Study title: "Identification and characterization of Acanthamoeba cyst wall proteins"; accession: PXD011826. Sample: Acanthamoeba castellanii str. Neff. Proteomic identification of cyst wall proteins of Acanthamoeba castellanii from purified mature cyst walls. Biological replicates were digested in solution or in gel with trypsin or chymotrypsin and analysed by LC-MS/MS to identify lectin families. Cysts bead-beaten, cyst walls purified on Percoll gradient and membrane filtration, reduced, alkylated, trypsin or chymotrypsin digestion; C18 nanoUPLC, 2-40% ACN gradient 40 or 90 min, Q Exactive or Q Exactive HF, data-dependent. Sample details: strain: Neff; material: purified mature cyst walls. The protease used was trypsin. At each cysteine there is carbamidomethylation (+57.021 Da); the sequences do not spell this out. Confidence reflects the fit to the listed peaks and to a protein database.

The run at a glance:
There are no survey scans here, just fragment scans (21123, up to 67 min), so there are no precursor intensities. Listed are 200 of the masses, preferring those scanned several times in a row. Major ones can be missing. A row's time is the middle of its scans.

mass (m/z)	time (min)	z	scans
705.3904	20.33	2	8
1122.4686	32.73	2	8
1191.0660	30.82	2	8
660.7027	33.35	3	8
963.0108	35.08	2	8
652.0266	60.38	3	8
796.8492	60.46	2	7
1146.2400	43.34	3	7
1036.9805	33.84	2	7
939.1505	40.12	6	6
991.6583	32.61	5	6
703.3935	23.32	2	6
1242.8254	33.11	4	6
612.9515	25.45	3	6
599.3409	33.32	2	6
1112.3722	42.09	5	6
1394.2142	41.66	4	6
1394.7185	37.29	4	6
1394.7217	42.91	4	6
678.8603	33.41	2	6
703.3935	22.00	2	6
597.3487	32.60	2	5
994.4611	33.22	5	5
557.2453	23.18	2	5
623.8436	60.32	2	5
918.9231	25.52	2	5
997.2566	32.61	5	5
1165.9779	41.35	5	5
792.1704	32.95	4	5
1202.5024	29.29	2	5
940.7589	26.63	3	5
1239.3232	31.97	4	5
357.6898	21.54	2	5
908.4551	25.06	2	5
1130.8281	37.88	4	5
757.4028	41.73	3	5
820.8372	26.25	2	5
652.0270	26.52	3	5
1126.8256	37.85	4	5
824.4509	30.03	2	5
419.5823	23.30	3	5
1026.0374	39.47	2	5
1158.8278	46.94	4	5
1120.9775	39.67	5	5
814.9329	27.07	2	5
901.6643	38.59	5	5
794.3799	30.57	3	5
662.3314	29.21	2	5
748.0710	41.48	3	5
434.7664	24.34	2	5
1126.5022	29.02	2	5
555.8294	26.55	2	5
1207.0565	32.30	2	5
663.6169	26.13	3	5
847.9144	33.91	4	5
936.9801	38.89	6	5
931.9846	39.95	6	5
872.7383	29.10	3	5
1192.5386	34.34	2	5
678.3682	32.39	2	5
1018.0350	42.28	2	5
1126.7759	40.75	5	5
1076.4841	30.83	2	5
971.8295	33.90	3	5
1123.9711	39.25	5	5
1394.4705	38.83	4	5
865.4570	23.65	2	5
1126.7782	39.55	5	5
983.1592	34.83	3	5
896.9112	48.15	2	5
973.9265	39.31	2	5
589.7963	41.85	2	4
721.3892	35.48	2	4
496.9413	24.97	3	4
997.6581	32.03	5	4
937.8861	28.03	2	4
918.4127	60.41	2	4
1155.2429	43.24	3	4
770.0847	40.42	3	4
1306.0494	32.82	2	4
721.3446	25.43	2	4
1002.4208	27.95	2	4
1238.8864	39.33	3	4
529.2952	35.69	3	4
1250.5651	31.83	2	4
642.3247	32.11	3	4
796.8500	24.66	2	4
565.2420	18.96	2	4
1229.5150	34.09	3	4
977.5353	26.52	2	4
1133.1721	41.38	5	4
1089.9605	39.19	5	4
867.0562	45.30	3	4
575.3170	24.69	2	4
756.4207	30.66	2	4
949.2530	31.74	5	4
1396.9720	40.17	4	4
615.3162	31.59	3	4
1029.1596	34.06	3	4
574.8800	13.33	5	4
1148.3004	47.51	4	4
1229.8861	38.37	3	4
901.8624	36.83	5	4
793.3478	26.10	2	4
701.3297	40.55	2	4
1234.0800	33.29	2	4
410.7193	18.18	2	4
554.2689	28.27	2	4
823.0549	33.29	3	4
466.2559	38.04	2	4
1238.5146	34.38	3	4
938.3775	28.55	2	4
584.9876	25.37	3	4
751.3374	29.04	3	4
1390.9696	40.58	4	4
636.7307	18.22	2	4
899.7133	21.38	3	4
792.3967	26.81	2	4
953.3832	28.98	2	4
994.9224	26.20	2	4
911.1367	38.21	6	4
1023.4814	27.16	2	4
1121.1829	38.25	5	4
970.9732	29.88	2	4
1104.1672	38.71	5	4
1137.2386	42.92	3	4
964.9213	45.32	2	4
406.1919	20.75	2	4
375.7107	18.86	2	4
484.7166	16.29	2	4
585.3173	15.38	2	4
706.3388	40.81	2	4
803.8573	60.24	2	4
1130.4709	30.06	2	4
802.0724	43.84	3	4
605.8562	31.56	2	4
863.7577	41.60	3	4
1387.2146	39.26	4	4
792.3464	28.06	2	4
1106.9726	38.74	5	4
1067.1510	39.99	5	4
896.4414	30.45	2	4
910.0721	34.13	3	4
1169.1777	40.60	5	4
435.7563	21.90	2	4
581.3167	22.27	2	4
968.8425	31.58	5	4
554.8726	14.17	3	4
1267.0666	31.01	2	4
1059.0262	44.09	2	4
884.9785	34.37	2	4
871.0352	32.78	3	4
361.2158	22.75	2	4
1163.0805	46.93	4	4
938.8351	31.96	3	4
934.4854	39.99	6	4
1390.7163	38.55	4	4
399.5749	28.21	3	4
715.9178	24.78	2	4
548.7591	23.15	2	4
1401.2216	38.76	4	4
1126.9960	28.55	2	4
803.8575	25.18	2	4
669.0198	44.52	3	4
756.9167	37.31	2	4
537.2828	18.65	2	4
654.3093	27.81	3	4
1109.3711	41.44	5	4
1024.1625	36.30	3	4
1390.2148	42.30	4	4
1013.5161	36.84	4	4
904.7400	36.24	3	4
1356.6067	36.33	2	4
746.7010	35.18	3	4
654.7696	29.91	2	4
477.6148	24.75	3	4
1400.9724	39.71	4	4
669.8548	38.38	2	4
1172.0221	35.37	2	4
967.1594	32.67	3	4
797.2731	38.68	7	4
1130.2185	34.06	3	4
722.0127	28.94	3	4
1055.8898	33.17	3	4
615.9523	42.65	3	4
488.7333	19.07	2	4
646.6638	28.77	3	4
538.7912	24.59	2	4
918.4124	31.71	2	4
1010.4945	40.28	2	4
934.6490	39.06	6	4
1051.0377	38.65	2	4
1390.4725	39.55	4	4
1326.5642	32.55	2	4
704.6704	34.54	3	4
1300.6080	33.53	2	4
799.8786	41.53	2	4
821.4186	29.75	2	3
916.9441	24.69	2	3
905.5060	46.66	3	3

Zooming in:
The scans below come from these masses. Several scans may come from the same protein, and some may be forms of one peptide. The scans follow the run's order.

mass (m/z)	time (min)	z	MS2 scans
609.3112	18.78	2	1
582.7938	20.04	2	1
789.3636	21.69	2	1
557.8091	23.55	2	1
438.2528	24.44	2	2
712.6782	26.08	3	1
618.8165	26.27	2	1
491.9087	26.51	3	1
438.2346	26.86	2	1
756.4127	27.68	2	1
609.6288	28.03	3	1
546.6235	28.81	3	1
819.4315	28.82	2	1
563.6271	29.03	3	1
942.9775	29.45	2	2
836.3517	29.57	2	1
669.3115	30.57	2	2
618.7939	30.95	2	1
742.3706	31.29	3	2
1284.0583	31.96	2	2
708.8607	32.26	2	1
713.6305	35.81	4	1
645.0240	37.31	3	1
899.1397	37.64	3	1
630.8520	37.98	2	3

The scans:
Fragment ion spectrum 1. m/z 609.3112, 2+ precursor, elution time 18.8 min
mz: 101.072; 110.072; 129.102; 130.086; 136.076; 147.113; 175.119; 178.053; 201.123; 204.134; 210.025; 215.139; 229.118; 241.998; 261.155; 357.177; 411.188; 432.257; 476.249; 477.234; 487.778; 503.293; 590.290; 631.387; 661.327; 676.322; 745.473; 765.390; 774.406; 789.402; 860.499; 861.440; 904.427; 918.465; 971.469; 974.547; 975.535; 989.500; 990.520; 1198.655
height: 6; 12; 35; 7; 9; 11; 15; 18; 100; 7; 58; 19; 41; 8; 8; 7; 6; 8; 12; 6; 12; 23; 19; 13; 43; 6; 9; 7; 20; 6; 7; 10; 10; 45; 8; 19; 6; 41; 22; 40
Marked peaks: y_1 +K (147.113), y_2 +N (261.155), y_4 +SQ (476.249), y_5 +N (590.290), y_6 +A (661.327), y_7 +L (774.406), y_8 +S (861.440), y_9 +G (918.465), y_10 +A (989.500), b_2 +DI (229.118), b_4 +AG (357.177), y_1-H2O (129.102), y_1-NH3 (130.086), a_2 (201.123), Q immonium (101.072)
Likeliest peptide: DIAGSLANSQNK [99%]

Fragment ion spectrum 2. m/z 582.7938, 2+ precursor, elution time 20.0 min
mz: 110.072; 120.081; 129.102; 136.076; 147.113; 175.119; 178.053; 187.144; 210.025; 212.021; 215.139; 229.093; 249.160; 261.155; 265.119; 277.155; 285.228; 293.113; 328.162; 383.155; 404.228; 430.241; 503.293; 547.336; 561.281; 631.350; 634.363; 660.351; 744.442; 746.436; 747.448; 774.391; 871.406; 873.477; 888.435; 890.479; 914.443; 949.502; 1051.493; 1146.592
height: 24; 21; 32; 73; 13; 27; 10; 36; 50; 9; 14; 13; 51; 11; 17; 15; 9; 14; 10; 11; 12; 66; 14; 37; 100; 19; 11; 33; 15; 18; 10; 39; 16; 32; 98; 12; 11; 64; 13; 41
Marked peaks: y_1 +R (175.119), y_4 +PAS (430.241), y_5 +M (561.281), y_6 +V (660.351), y_7 +N (774.391), y_8 +N (888.435), y_9 +Y (1051.493), b_2 +LY (277.155), y_8-NH3 (871.406), a_2 (249.160), NN internal (229.093), NNV internal (328.162), Y immonium (136.076)
Likeliest peptide: LYNNVMPASR [99%]

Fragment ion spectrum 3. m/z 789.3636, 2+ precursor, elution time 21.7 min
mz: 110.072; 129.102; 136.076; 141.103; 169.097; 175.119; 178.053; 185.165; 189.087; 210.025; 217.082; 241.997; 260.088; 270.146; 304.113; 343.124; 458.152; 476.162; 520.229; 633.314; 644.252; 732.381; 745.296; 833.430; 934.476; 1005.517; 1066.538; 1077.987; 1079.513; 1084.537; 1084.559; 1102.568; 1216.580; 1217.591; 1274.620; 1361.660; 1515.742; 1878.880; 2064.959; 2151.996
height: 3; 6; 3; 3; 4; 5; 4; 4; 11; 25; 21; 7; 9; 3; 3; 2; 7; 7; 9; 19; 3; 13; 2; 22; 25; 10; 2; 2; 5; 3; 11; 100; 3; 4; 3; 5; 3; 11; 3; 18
Marked peaks: y_1 +R (175.119), y_4 +NCA (520.229), y_5 +I (633.314), y_6 +V (732.381), y_7 +T (833.430), y_8 +T (934.476), y_9 +A (1005.517), y_10 +P (1102.568), y_11 +D (1217.591), y_12 +G (1274.620), y_13 +S (1361.660), b_2 +SE (217.082), b_3 +S (304.113), b_5 +GD (476.162), b_7 +PA (644.252), b_8 +T (745.296), y_10-H2O (1084.559), b_4-H2O (343.124), b_5-H2O (458.152), a_2 (189.087), PA-CO internal (141.103), PA internal (169.097), SGD internal (260.088), PAT internal (270.146)
Likeliest peptide: SESGDPATTVINCAR [99%]

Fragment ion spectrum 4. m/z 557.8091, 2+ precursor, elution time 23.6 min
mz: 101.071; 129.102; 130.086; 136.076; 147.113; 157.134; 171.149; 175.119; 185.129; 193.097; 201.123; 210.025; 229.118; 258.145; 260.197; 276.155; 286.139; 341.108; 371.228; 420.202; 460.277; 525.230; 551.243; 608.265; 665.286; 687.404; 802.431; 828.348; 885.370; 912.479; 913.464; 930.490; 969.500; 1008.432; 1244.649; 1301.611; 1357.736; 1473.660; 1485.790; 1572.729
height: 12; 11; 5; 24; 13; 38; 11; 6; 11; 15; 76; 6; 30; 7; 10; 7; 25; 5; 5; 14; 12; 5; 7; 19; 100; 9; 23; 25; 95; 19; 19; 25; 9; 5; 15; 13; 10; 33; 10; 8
Marked peaks: y_1 +K (147.113), y_2 +I (260.197), y_4 +AE (460.277), y_6 +NL (687.404), y_7 +D (802.431), y_8 +Q (930.490), b_2 +AL (185.129), y_1-H2O (129.102), y_1-NH3 (130.086), y_3-H2O (371.228), y_8-H2O (912.479), y_8-NH3 (913.464), b_5-NH3 (525.230), a_2 (157.134), Q immonium (101.071)
Likeliest peptide: ALQDNLAEIK [99%]
Probable second peptide in the scan: DLGYGGMGMGR/2 at m/z 557.24, with y_1 (175.119), b_2 (229.118), b_3 (286.139), y_4 (420.202), y_5 (551.243), y_6 (608.265), y_7 (665.286), y_8 (828.348), y_9 (885.370)

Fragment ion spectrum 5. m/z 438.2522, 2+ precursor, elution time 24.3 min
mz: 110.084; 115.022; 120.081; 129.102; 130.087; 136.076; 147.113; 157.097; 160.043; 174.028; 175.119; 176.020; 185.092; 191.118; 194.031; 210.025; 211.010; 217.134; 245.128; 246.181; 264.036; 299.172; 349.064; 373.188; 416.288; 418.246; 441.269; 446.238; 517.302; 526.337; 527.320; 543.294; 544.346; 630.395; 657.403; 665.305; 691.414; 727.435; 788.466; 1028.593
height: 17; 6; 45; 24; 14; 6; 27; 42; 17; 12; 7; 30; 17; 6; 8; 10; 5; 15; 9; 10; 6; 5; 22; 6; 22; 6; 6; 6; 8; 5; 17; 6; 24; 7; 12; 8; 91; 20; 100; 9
Marked peaks: y_1 +K (147.113), y_2 +V (246.181), y_4 +GL (416.288), y_5 +Q (544.346), y_6 +F (691.414), y_7 +P (788.466), b_2 +SP (185.092), y_1-H2O (129.102), y_1-NH3 (130.087), y_5-NH3 (527.320), a_2 (157.097), PF-CO internal (217.134), PF internal (245.128), QGL internal (299.172), PFQ internal (373.188), FQGL internal (446.238), PFQGL internal (543.294), F immonium (120.081)
Likeliest peptide: SPFQGLVK [99%]

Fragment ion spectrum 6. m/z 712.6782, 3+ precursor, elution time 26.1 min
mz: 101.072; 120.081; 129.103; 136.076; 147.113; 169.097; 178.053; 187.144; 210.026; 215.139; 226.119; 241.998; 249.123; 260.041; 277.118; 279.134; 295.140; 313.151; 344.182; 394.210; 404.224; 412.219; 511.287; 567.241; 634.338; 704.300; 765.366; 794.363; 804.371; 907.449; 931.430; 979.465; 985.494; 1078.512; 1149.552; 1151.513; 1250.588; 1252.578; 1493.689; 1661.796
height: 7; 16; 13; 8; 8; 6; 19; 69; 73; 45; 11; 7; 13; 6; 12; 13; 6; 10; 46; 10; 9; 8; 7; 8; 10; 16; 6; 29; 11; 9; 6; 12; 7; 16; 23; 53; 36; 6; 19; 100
Marked peaks: y_1 +K (147.113), y_5 (567.241), y_6 +H (704.300), y_8 +QV (931.430), y_10 +GY (1151.513), y_11 +V (1250.588), y_14 +GSV (1493.689), y_16 +PA (1661.796), b_2 +TL (215.139), b_3 +E (344.182), b_10 (985.494), y_1-H2O (129.103), a_2 (187.144), PA internal (169.097), PAG internal (226.119), PAGS internal (313.151), PAGSV internal (412.219), PAGSVV internal (511.287), Q immonium (101.072), Y immonium (136.076)
Likeliest peptide: TLEMPAGSVVGYQVHSDSMK [99%]
Probable second peptide in the scan: FEAGNLCMVTAGR/2 at m/z 713.33, with b_2 (277.118), y_4 (404.224), y_6 (634.338), y_7 (794.363), y_8 (907.449), y_10 (1078.512), y_11 (1149.552)

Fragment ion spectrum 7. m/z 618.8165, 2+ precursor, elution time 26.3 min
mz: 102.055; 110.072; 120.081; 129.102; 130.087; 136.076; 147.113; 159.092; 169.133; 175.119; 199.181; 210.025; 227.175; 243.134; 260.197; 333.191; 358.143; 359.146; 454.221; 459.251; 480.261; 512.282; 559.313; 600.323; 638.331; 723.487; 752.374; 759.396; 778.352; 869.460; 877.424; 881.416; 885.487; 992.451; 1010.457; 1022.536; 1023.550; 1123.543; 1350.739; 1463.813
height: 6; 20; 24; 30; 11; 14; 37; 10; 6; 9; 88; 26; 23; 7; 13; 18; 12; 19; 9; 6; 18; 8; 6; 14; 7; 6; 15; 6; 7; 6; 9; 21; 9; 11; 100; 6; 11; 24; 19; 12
Marked peaks: y_1 +K (147.113), y_2 +W (333.191), y_3 +F (480.261), y_5 +SA (638.331), y_6 +N (752.374), y_7 +E (881.416), y_8 +E (1010.457), y_9 +I (1123.543), b_2 +II (227.175), y_1-H2O (129.102), y_1-NH3 (130.087), y_8-H2O (992.451), a_2 (199.181), IE internal (243.134), E immonium (102.055), F immonium (120.081), W immonium (159.092)
Likeliest peptide: IIEENSAFWK [99%]

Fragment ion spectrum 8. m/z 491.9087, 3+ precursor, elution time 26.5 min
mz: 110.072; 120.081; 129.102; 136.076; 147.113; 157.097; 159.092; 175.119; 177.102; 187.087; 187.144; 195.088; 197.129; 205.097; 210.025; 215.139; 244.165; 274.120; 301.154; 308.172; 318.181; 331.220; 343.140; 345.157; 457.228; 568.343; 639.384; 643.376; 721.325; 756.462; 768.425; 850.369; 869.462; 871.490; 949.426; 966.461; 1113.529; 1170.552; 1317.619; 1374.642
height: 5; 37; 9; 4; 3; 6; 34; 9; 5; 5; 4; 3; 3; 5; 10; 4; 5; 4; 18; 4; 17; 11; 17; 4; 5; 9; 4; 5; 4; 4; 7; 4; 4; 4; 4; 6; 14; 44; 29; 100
Marked peaks: y_1 +R (175.119), y_2 +R (331.220), y_7 (966.461), y_8 +F (1113.529), y_9 +G (1170.552), y_10 +F (1317.619), y_11 +G (1374.642), b_2 +VG (157.097), y_5-NH3 (721.325), y_6-NH3 (850.369), y_7-NH3 (949.426), a_2 (129.102), GF-CO internal (177.102), GF internal (205.097), F immonium (120.081), Y immonium (136.076)
Likeliest peptide: VGFGFVEYEDRR [99%]

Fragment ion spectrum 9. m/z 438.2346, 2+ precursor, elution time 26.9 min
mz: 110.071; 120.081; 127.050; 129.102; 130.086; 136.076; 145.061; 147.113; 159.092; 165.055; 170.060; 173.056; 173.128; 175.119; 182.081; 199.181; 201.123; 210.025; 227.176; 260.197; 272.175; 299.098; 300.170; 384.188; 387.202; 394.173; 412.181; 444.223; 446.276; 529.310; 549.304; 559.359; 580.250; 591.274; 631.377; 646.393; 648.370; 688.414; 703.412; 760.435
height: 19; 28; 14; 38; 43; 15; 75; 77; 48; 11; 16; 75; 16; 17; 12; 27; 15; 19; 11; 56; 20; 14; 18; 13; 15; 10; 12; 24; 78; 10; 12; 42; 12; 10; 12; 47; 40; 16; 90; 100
Marked peaks: y_1 +K (147.113), y_2 +I (260.197), y_3 +W (446.276), y_4 +L (559.359), y_5 +S (646.393), y_6 +G (703.412), y_7 +G (760.435), b_2 +N(deam)G (173.056), y_1-H2O (129.102), y_1-NH3 (130.086), b_4-H2O (299.098), b_5-H2O (412.181), a_2 (145.061), SL-CO internal (173.128), SL internal (201.123), LW-CO internal (272.175), LW internal (300.170), SLW internal (387.202), GSLW internal (444.223), W immonium (159.092)
Likeliest peptide: N(deam)GGSLWIK [99%]

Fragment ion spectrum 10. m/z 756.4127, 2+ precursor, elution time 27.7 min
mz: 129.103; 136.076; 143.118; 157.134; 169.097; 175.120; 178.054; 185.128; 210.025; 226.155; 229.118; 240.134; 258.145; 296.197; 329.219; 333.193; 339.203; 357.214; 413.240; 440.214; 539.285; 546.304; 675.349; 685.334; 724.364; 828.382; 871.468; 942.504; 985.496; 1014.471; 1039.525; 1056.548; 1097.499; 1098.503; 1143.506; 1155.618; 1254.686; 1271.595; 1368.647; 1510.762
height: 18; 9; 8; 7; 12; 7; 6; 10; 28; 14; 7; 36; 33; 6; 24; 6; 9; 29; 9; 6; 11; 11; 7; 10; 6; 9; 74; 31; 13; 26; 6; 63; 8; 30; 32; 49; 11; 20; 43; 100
Marked peaks: y_2 +WK (333.193), y_4 +NV (546.304), y_5 +E (675.349), y_7 +PV (871.468), y_8 +A (942.504), y_9 +N (1056.548), y_10 +V (1155.618), y_11 +V (1254.686), b_3 +VSA (258.145), b_4 +V (357.214), y_1-H2O (129.103), y_9-NH3 (1039.525), b_2-H2O (169.097), b_3-H2O (240.134), b_4-H2O (339.203), a_4 (329.219), VE internal (229.118), PVEN internal (440.214), PVENV internal (539.285)
Likeliest peptide: VSAVVNAPVENVWK [99%]

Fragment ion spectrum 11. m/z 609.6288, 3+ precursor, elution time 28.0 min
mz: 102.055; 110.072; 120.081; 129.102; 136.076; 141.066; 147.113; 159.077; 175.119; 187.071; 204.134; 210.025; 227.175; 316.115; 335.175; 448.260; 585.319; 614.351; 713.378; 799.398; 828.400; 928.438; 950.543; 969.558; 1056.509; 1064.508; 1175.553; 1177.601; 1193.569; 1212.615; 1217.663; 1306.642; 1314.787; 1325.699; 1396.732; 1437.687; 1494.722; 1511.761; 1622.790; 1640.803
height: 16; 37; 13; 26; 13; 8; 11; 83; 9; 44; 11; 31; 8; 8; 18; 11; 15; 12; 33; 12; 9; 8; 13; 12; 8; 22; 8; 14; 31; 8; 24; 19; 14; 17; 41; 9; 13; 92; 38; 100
Marked peaks: y_1 +K (147.113), y_2 +G (204.134), y_3 +M (335.175), y_4 +L (448.260), y_5 +H (585.319), y_7 +GA (713.378), y_8 +D (828.400), y_10 +DL (1056.509), y_11 +R (1212.615), y_14 +D(me)AV (1511.761), y_15 +E (1640.803), b_2 +DA (187.071), b_3 +E (316.115), y_1-H2O (129.102), y_14-NH3 (1494.722), y_15-H2O (1622.790), a_2 (159.077), E immonium (102.055), H immonium (110.072)
Likeliest peptide: DAED(me)AVRDLDGAHLMGK [65%] / DAEDAVR(me)DLDGAHLMGK [15%]

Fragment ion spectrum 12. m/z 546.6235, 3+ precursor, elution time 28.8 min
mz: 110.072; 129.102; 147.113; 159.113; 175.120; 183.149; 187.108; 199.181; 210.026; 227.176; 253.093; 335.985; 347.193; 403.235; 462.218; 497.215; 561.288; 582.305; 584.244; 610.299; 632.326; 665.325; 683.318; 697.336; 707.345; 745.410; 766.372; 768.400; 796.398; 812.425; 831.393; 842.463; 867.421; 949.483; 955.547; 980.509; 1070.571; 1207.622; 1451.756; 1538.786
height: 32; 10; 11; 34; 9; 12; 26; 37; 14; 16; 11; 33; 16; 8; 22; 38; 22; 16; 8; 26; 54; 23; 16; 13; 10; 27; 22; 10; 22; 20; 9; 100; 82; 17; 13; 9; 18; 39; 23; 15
Marked peaks: y_1 +K (147.113), y_3 +AE (347.193), y_4 +D (462.218), y_5 +V (561.288), y_6 +A (632.326), y_7 +L (745.410), y_8 +P (842.463), y_9 +I (955.547), y_10 +D (1070.571), y_13 +PFH (1451.756), y_14 +S (1538.786), b_2 +VS (187.108), b_6 (683.318), b_7 +I (796.398), y_1-H2O (129.102), a_2 (159.113), a_7 (768.400), HD internal (253.093), PFHD internal (497.215), PFHDI internal (610.299), H immonium (110.072)
Likeliest peptide: VSPFHDIPLAVDAEK [99%]

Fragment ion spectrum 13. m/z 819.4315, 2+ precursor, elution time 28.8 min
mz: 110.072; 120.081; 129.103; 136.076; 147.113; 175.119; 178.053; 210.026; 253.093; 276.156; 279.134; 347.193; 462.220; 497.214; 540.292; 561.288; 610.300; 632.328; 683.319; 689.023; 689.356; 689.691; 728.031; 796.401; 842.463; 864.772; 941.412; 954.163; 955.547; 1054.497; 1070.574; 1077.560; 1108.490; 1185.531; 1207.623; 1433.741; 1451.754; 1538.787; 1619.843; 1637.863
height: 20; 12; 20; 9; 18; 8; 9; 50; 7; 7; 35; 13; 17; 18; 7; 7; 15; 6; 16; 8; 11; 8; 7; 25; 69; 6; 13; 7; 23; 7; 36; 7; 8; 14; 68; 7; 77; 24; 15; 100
Same neutral mass as scan 12, at another charge and at about the same time. The peaks in common include that scan's y_4, y_5, y_6, y_8, y_9, y_10, y_13 and y_14.
Marked peaks: y_1 +K (147.113), y_2 +E (276.156), y_3 +A (347.193), y_4 +D (462.220), y_5 +V (561.288), y_6 +A (632.328), y_8 +PL (842.463), y_9 +I (955.547), y_10 +D (1070.574), y_11 +H (1207.623), y_13 +PF (1451.754), y_14 +S (1538.787), b_6 (683.319), b_7 +I (796.401), y_1-H2O (129.103), y_13-H2O (1433.741), parent (1637.863), HD internal (253.093), PFHD internal (497.214), PFHDI internal (610.300), H immonium (110.072), F immonium (120.081)
Likeliest peptide: VSPFHDIPLAVDAEK [99%]

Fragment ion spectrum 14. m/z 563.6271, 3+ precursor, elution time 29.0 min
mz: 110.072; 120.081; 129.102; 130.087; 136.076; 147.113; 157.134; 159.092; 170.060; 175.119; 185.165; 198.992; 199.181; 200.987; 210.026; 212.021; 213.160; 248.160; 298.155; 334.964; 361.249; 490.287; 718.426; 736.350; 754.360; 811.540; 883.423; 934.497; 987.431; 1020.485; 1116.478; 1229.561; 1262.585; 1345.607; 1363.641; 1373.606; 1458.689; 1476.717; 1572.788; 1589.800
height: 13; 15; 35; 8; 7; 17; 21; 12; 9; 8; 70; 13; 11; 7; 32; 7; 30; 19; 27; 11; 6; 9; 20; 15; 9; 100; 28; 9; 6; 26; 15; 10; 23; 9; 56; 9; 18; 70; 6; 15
Marked peaks: y_1 +K (147.113), y_2 +T (248.160), y_4 +EL (490.287), y_6 +MD (736.350), y_7 +F (883.423), y_8 +H (1020.485), y_10 +NQ (1262.585), y_11 +T (1363.641), y_12 +L (1476.717), y_13 +L (1589.800), b_2 +VL (213.160), y_1-H2O (129.102), y_1-NH3 (130.087), a_2 (185.165), H immonium (110.072), F immonium (120.081)
Likeliest peptide: VLLTNQHFMDELTK [99%]

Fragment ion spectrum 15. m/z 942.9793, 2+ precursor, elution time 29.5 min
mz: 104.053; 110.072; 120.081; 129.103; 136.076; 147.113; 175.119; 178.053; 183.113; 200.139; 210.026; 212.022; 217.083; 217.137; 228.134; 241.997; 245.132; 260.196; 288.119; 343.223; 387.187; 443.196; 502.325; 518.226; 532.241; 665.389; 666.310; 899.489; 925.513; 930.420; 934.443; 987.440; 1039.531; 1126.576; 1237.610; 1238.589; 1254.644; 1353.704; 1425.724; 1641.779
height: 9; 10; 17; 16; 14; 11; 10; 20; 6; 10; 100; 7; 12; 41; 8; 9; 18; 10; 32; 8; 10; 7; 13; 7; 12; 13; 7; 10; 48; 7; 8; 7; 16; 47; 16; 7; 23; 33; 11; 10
Marked peaks: y_1 +K (147.113), y_2 +L (260.196), y_4 +LE (502.325), y_5 +Y (665.389), y_7 +PY (925.513), y_8 +N (1039.531), y_9 +S (1126.576), y_10 +Q (1254.644), y_11 +V (1353.704), b_2 +MI (245.132), b_5 +SEA (532.241), y_1-H2O (129.103), y_10-NH3 (1237.610), b_4-H2O (443.196), a_2 (217.137), VQ-CO internal (200.139), SE internal (217.083), VQ internal (228.134), SEA internal (288.119), SEAV internal (387.187), PYYLE internal (666.310), M immonium (104.053), Y immonium (136.076)
Likeliest peptide: MISEAVQSNPYYLELK [99%]

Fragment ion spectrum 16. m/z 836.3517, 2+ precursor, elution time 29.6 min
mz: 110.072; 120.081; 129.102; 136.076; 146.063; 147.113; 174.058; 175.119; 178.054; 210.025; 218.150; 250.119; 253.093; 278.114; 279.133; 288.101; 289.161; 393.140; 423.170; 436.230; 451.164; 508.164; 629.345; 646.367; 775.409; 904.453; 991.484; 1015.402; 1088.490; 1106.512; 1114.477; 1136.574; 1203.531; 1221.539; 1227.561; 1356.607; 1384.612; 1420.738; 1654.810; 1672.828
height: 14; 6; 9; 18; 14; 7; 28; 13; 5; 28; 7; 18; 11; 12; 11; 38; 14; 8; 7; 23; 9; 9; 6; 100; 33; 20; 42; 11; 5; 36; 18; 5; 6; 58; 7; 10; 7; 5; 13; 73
Marked peaks: y_1 +R (175.119), y_2 +N (289.161), y_3 +F (436.230), y_5 +PI (646.367), y_6 +E (775.409), y_7 +E (904.453), y_8 +S (991.484), y_9 +D (1106.512), y_10 +D (1221.539), y_11 +Y (1384.612), b_1 +(ac)-M (174.058), b_2 +N (288.101), b_3 +Y (451.164), y_5-NH3 (629.345), y_10-H2O (1203.531), a_1 (146.063), a_3 (423.170), NY-CO internal (250.119), NY internal (278.114), NYD internal (393.140), NYDD internal (508.164), F immonium (120.081), Y immonium (136.076)
Likeliest peptide: (ac)-MNYDDSEEPIFNR [99%]

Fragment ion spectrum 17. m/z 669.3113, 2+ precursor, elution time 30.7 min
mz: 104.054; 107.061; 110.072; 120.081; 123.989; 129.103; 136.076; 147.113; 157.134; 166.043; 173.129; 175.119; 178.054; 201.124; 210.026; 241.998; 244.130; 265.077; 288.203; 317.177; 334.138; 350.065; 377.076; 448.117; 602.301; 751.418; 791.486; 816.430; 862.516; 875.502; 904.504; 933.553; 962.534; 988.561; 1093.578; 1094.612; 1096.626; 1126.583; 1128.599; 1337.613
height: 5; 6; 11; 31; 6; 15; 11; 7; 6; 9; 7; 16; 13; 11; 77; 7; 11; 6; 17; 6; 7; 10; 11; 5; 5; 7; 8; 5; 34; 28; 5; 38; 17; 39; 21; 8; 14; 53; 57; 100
Marked peaks: -
Likeliest peptide: unassigned

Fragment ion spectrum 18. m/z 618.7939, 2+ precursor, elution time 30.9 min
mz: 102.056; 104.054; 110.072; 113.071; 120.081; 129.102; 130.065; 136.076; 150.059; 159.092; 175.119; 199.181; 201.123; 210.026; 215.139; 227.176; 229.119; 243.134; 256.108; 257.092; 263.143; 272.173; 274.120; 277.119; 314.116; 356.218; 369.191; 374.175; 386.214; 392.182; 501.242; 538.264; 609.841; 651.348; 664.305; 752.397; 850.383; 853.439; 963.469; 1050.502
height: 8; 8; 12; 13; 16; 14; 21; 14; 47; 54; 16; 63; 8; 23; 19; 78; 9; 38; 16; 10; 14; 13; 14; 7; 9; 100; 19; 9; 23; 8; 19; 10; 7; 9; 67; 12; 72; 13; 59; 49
Marked peaks: y_1 +R (175.119), y_2 +P (272.173), y_3 +N (386.214), y_4 +D (501.242), y_5 +Y (664.305), y_6 +W (850.383), y_7 +L (963.469), y_8 +S (1050.502), b_2 +WS (274.120), b_2-H2O (256.108), b_3-H2O (369.191), SL internal (201.123), Y immonium (136.076), W immonium (159.092)
Likeliest peptide: WSLWYDNPR [99%]

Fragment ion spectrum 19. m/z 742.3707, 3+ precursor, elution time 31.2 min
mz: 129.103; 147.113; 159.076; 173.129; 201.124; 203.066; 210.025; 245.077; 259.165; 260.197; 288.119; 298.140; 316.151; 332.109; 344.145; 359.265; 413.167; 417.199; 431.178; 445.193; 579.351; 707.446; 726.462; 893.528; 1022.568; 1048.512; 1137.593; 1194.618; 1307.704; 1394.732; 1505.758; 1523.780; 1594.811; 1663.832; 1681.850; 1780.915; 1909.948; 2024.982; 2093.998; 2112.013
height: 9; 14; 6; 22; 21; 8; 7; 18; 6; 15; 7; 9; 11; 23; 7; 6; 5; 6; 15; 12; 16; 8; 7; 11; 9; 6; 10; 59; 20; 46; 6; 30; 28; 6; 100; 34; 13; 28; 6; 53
Marked peaks: -
Likeliest peptide: unassigned

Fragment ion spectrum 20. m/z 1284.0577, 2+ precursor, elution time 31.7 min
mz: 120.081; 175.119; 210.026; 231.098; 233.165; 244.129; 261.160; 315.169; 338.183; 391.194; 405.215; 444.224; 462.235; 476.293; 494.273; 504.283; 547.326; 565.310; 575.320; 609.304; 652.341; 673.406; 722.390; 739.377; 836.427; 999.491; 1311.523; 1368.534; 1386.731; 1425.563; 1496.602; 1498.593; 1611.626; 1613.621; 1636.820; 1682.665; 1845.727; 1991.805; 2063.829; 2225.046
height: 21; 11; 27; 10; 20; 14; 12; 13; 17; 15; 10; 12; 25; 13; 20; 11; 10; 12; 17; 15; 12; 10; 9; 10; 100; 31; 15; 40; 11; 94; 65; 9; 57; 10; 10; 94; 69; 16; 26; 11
Marked peaks: -
Likeliest peptide: unassigned

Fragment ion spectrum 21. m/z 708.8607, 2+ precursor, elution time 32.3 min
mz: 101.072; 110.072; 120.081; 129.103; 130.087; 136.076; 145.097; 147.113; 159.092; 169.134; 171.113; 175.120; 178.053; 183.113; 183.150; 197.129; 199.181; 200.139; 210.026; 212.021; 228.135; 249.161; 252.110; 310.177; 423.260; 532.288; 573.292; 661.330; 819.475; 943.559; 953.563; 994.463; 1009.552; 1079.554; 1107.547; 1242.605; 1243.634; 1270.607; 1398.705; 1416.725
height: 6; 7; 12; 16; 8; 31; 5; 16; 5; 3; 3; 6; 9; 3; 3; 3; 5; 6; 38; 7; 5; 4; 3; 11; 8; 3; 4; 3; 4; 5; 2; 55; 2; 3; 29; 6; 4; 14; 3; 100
Marked peaks: -
Likeliest peptide: no peptide assigned

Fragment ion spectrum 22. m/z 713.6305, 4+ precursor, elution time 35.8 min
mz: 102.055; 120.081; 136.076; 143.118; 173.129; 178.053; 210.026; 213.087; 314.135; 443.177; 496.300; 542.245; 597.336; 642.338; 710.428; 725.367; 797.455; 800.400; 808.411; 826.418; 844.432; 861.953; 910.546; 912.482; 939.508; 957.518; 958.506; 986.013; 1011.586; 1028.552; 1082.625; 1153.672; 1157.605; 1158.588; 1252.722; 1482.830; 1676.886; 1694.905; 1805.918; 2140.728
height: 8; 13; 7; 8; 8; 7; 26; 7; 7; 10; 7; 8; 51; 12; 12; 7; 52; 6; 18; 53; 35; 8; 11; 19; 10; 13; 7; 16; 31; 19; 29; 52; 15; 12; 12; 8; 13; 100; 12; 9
Marked peaks: y_4 (496.300), y_6 +TL (710.428), y_7 +S (797.455), y_8 +I (910.546), y_9 +T (1011.586), y_10 +A (1082.625), y_11 +A (1153.672), y_12 +V (1252.722), y_14 +TE (1482.830), y_16 +PD (1694.905), y_17++ +E (912.482), b_5 (642.338), b_7 +TT (844.432), b_8 +L (957.518), b_9 +A (1028.552), b_10 +E (1157.605), b_14++ (800.400), y_16-H2O (1676.886), y_17-H2O (1805.918), b_6-H2O (725.367), b_7-H2O (826.418), b_8-H2O (939.508), PD internal (213.087), PDT internal (314.135), EPDT internal (443.177), PDTEV internal (542.245), E immonium (102.055)
Likeliest peptide: RAVWETTLAEPDTEVAATISTLHALR [99%]

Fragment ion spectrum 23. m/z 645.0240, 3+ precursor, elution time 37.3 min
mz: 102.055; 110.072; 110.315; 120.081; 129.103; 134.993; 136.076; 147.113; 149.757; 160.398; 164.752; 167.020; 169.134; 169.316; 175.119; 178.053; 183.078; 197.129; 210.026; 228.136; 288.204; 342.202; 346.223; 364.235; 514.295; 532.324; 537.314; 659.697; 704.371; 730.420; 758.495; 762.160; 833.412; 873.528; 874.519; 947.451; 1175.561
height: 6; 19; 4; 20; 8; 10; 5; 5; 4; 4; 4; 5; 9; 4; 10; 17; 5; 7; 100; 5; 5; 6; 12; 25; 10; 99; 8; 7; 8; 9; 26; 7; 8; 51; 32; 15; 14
Marked peaks: y_1 +R (175.119), y_2 +L (288.204), y_4 +PF (532.324), y_6 +LI (758.495), y_7 +D (873.528), b_3 +HIL (364.235), b_6 +PQD (704.371), b_7 +E (833.412), b_8 +N (947.451), b_10 +LD (1175.561), b_3-H2O (346.223), NL internal (228.136), LDL internal (342.202), E immonium (102.055), H immonium (110.072), F immonium (120.081)
Likeliest peptide: HILPQDENLDLIPFLR [99%]

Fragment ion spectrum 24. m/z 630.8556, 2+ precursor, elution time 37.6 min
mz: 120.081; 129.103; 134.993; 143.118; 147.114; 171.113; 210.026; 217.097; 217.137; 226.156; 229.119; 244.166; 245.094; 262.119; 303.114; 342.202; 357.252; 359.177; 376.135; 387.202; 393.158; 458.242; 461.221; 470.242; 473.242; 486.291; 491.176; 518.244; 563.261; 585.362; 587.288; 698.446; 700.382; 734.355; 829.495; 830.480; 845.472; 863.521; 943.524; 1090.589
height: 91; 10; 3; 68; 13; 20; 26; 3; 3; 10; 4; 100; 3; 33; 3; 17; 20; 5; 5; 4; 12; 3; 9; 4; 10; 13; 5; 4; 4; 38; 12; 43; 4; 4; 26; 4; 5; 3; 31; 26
Marked peaks: -
Likeliest peptide: none found

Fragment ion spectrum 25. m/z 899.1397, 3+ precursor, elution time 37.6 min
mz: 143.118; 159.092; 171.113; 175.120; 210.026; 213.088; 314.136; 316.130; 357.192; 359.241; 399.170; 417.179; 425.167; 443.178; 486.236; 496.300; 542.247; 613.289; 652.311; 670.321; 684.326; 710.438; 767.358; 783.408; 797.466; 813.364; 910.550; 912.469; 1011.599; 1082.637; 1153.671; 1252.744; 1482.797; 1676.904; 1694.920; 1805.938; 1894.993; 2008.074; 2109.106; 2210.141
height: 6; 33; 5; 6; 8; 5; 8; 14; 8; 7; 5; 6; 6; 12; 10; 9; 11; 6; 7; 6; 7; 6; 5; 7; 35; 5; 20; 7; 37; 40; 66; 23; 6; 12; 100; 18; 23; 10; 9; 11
Against scan 22, the neutral mass is about 156.10 Da lighter. The peaks in common include that scan's y_7, y_8, y_9, y_10, y_11, y_12, y_16 and y_17++. Moved by the same mass: scan 22's b_5 to 486.236 (b_4 here).
Marked peaks: y_1 +R (175.120), y_3 +AL (359.241), y_4 +H (496.300), y_6 +TL (710.438), y_7 +S (797.466), y_8 +I (910.550), y_9 +T (1011.599), y_10 +A (1082.637), y_11 +A (1153.671), y_12 +V (1252.744), y_16 (1694.920), y_17++ +E (912.469), y_18 +A (1894.993), y_19 +L (2008.074), y_20 +T (2109.106), y_21 +T (2210.141), b_2 +AV (171.113), b_3 +W (357.192), b_4 +E (486.236), y_16-H2O (1676.904), y_17-H2O (1805.938), b_6-H2O (670.321), b_7-H2O (783.408), a_2 (143.118), PD internal (213.088), PDT internal (314.136), WE internal (316.130), WET-H2O internal (399.170), WET internal (417.179), EPDT internal (443.178), PDTEV internal (542.247), W immonium (159.092)
Likeliest peptide: AVWETTLAEPDTEVAATISTLHALR [99%]

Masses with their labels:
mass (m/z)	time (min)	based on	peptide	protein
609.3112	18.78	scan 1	DIAGSLANSQNK	Prohibitin (L8GYH4)
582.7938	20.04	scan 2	LYNNVMPASR	mRNA cap-binding protein (L8HF00)
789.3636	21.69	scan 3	SESGDPATTVINCAR	Right handed beta helix domain-containing protein (L8GQU4)
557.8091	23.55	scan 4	ALQDNLAEIK	SRPBCC family protein (L8GUW6)
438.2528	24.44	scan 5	SPFQGLVK	Prohibitin (L8GYH4)
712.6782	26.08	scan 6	TLEMPAGSVVGYQVHSDSMK	mRNA cap-binding protein (L8HF00)
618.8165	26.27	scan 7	IIEENSAFWK	inorganic diphosphatase (L8GQA5)
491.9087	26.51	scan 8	VGFGFVEYEDRR	Zinc knuckle domain containing protein (L8HKJ9)
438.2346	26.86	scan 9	N(deam)GGSLWIK	Right handed beta helix domain-containing protein (L8GQU4)
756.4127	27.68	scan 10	VSAVVNAPVENVWK	SRPBCC family protein (L8GUW6)
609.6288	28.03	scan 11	DAED(me)AVRDLDGAHLMGK (uncertain)	Zinc knuckle domain containing protein (L8HKJ9), if the peptide is right
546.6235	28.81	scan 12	VSPFHDIPLAVDAEK	inorganic diphosphatase (L8GQA5)
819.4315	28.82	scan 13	VSPFHDIPLAVDAEK	inorganic diphosphatase (L8GQA5)
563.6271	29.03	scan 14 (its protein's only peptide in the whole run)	VLLTNQHFMDELTK	Signal recognition particle 14 kDa protein (L8HAH5) (rests on one peptide)
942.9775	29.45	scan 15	MISEAVQSNPYYLELK	Prohibitin (L8GYH4)
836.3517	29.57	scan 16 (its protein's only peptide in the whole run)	(ac)-MNYDDSEEPIFNR	Transmembrane protein (L8HFE5) (rests on one peptide)
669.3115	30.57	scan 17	unlabelled	-
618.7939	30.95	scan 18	WSLWYDNPR	mRNA cap-binding protein (L8HF00)
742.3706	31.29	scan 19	unlabelled	-
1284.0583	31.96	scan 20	unlabelled	-
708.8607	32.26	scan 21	unlabelled	-
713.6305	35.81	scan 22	RAVWETTLAEPDTEVAATISTLHALR	SRPBCC family protein (L8GUW6)
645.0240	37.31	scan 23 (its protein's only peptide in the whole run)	HILPQDENLDLIPFLR	Large ribosomal subunit protein mL44 (L8GY95) (rests on one peptide)
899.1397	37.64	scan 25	AVWETTLAEPDTEVAATISTLHALR	SRPBCC family protein (L8GUW6)
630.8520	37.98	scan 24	unlabelled	-

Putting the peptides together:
- Scans 1, 5 and 15: 3 peptides of Prohibitin (ACA1_209830, L8GYH4). These scans cover residues 4-11, 221-236 and 243-254 of its 294 residues.
- Scans 2, 6 and 18: 3 peptides of mRNA cap-binding protein (ACA1_069320, L8HF00). These scans cover residues 105-113, 140-149 and 250-269 of its 282 residues.
- Scans 3 and 9: 2 peptides of Right handed beta helix domain-containing protein (ACA1_220210, L8GQU4). These scans cover residues 91-105 and 157-164 of its 212 residues.
- Scans 4, 10, 22 and 25: 4 peptides of SRPBCC family protein (ACA1_320820, L8GUW6). These scans cover residues 7-20, 70-95 and 125-134 of its 139 residues.
- Scans 7, 12 and 13: 2 peptides of inorganic diphosphatase (ACA1_215010, L8GQA5). These scans cover residues 27-41 and 213-222 of its 241 residues.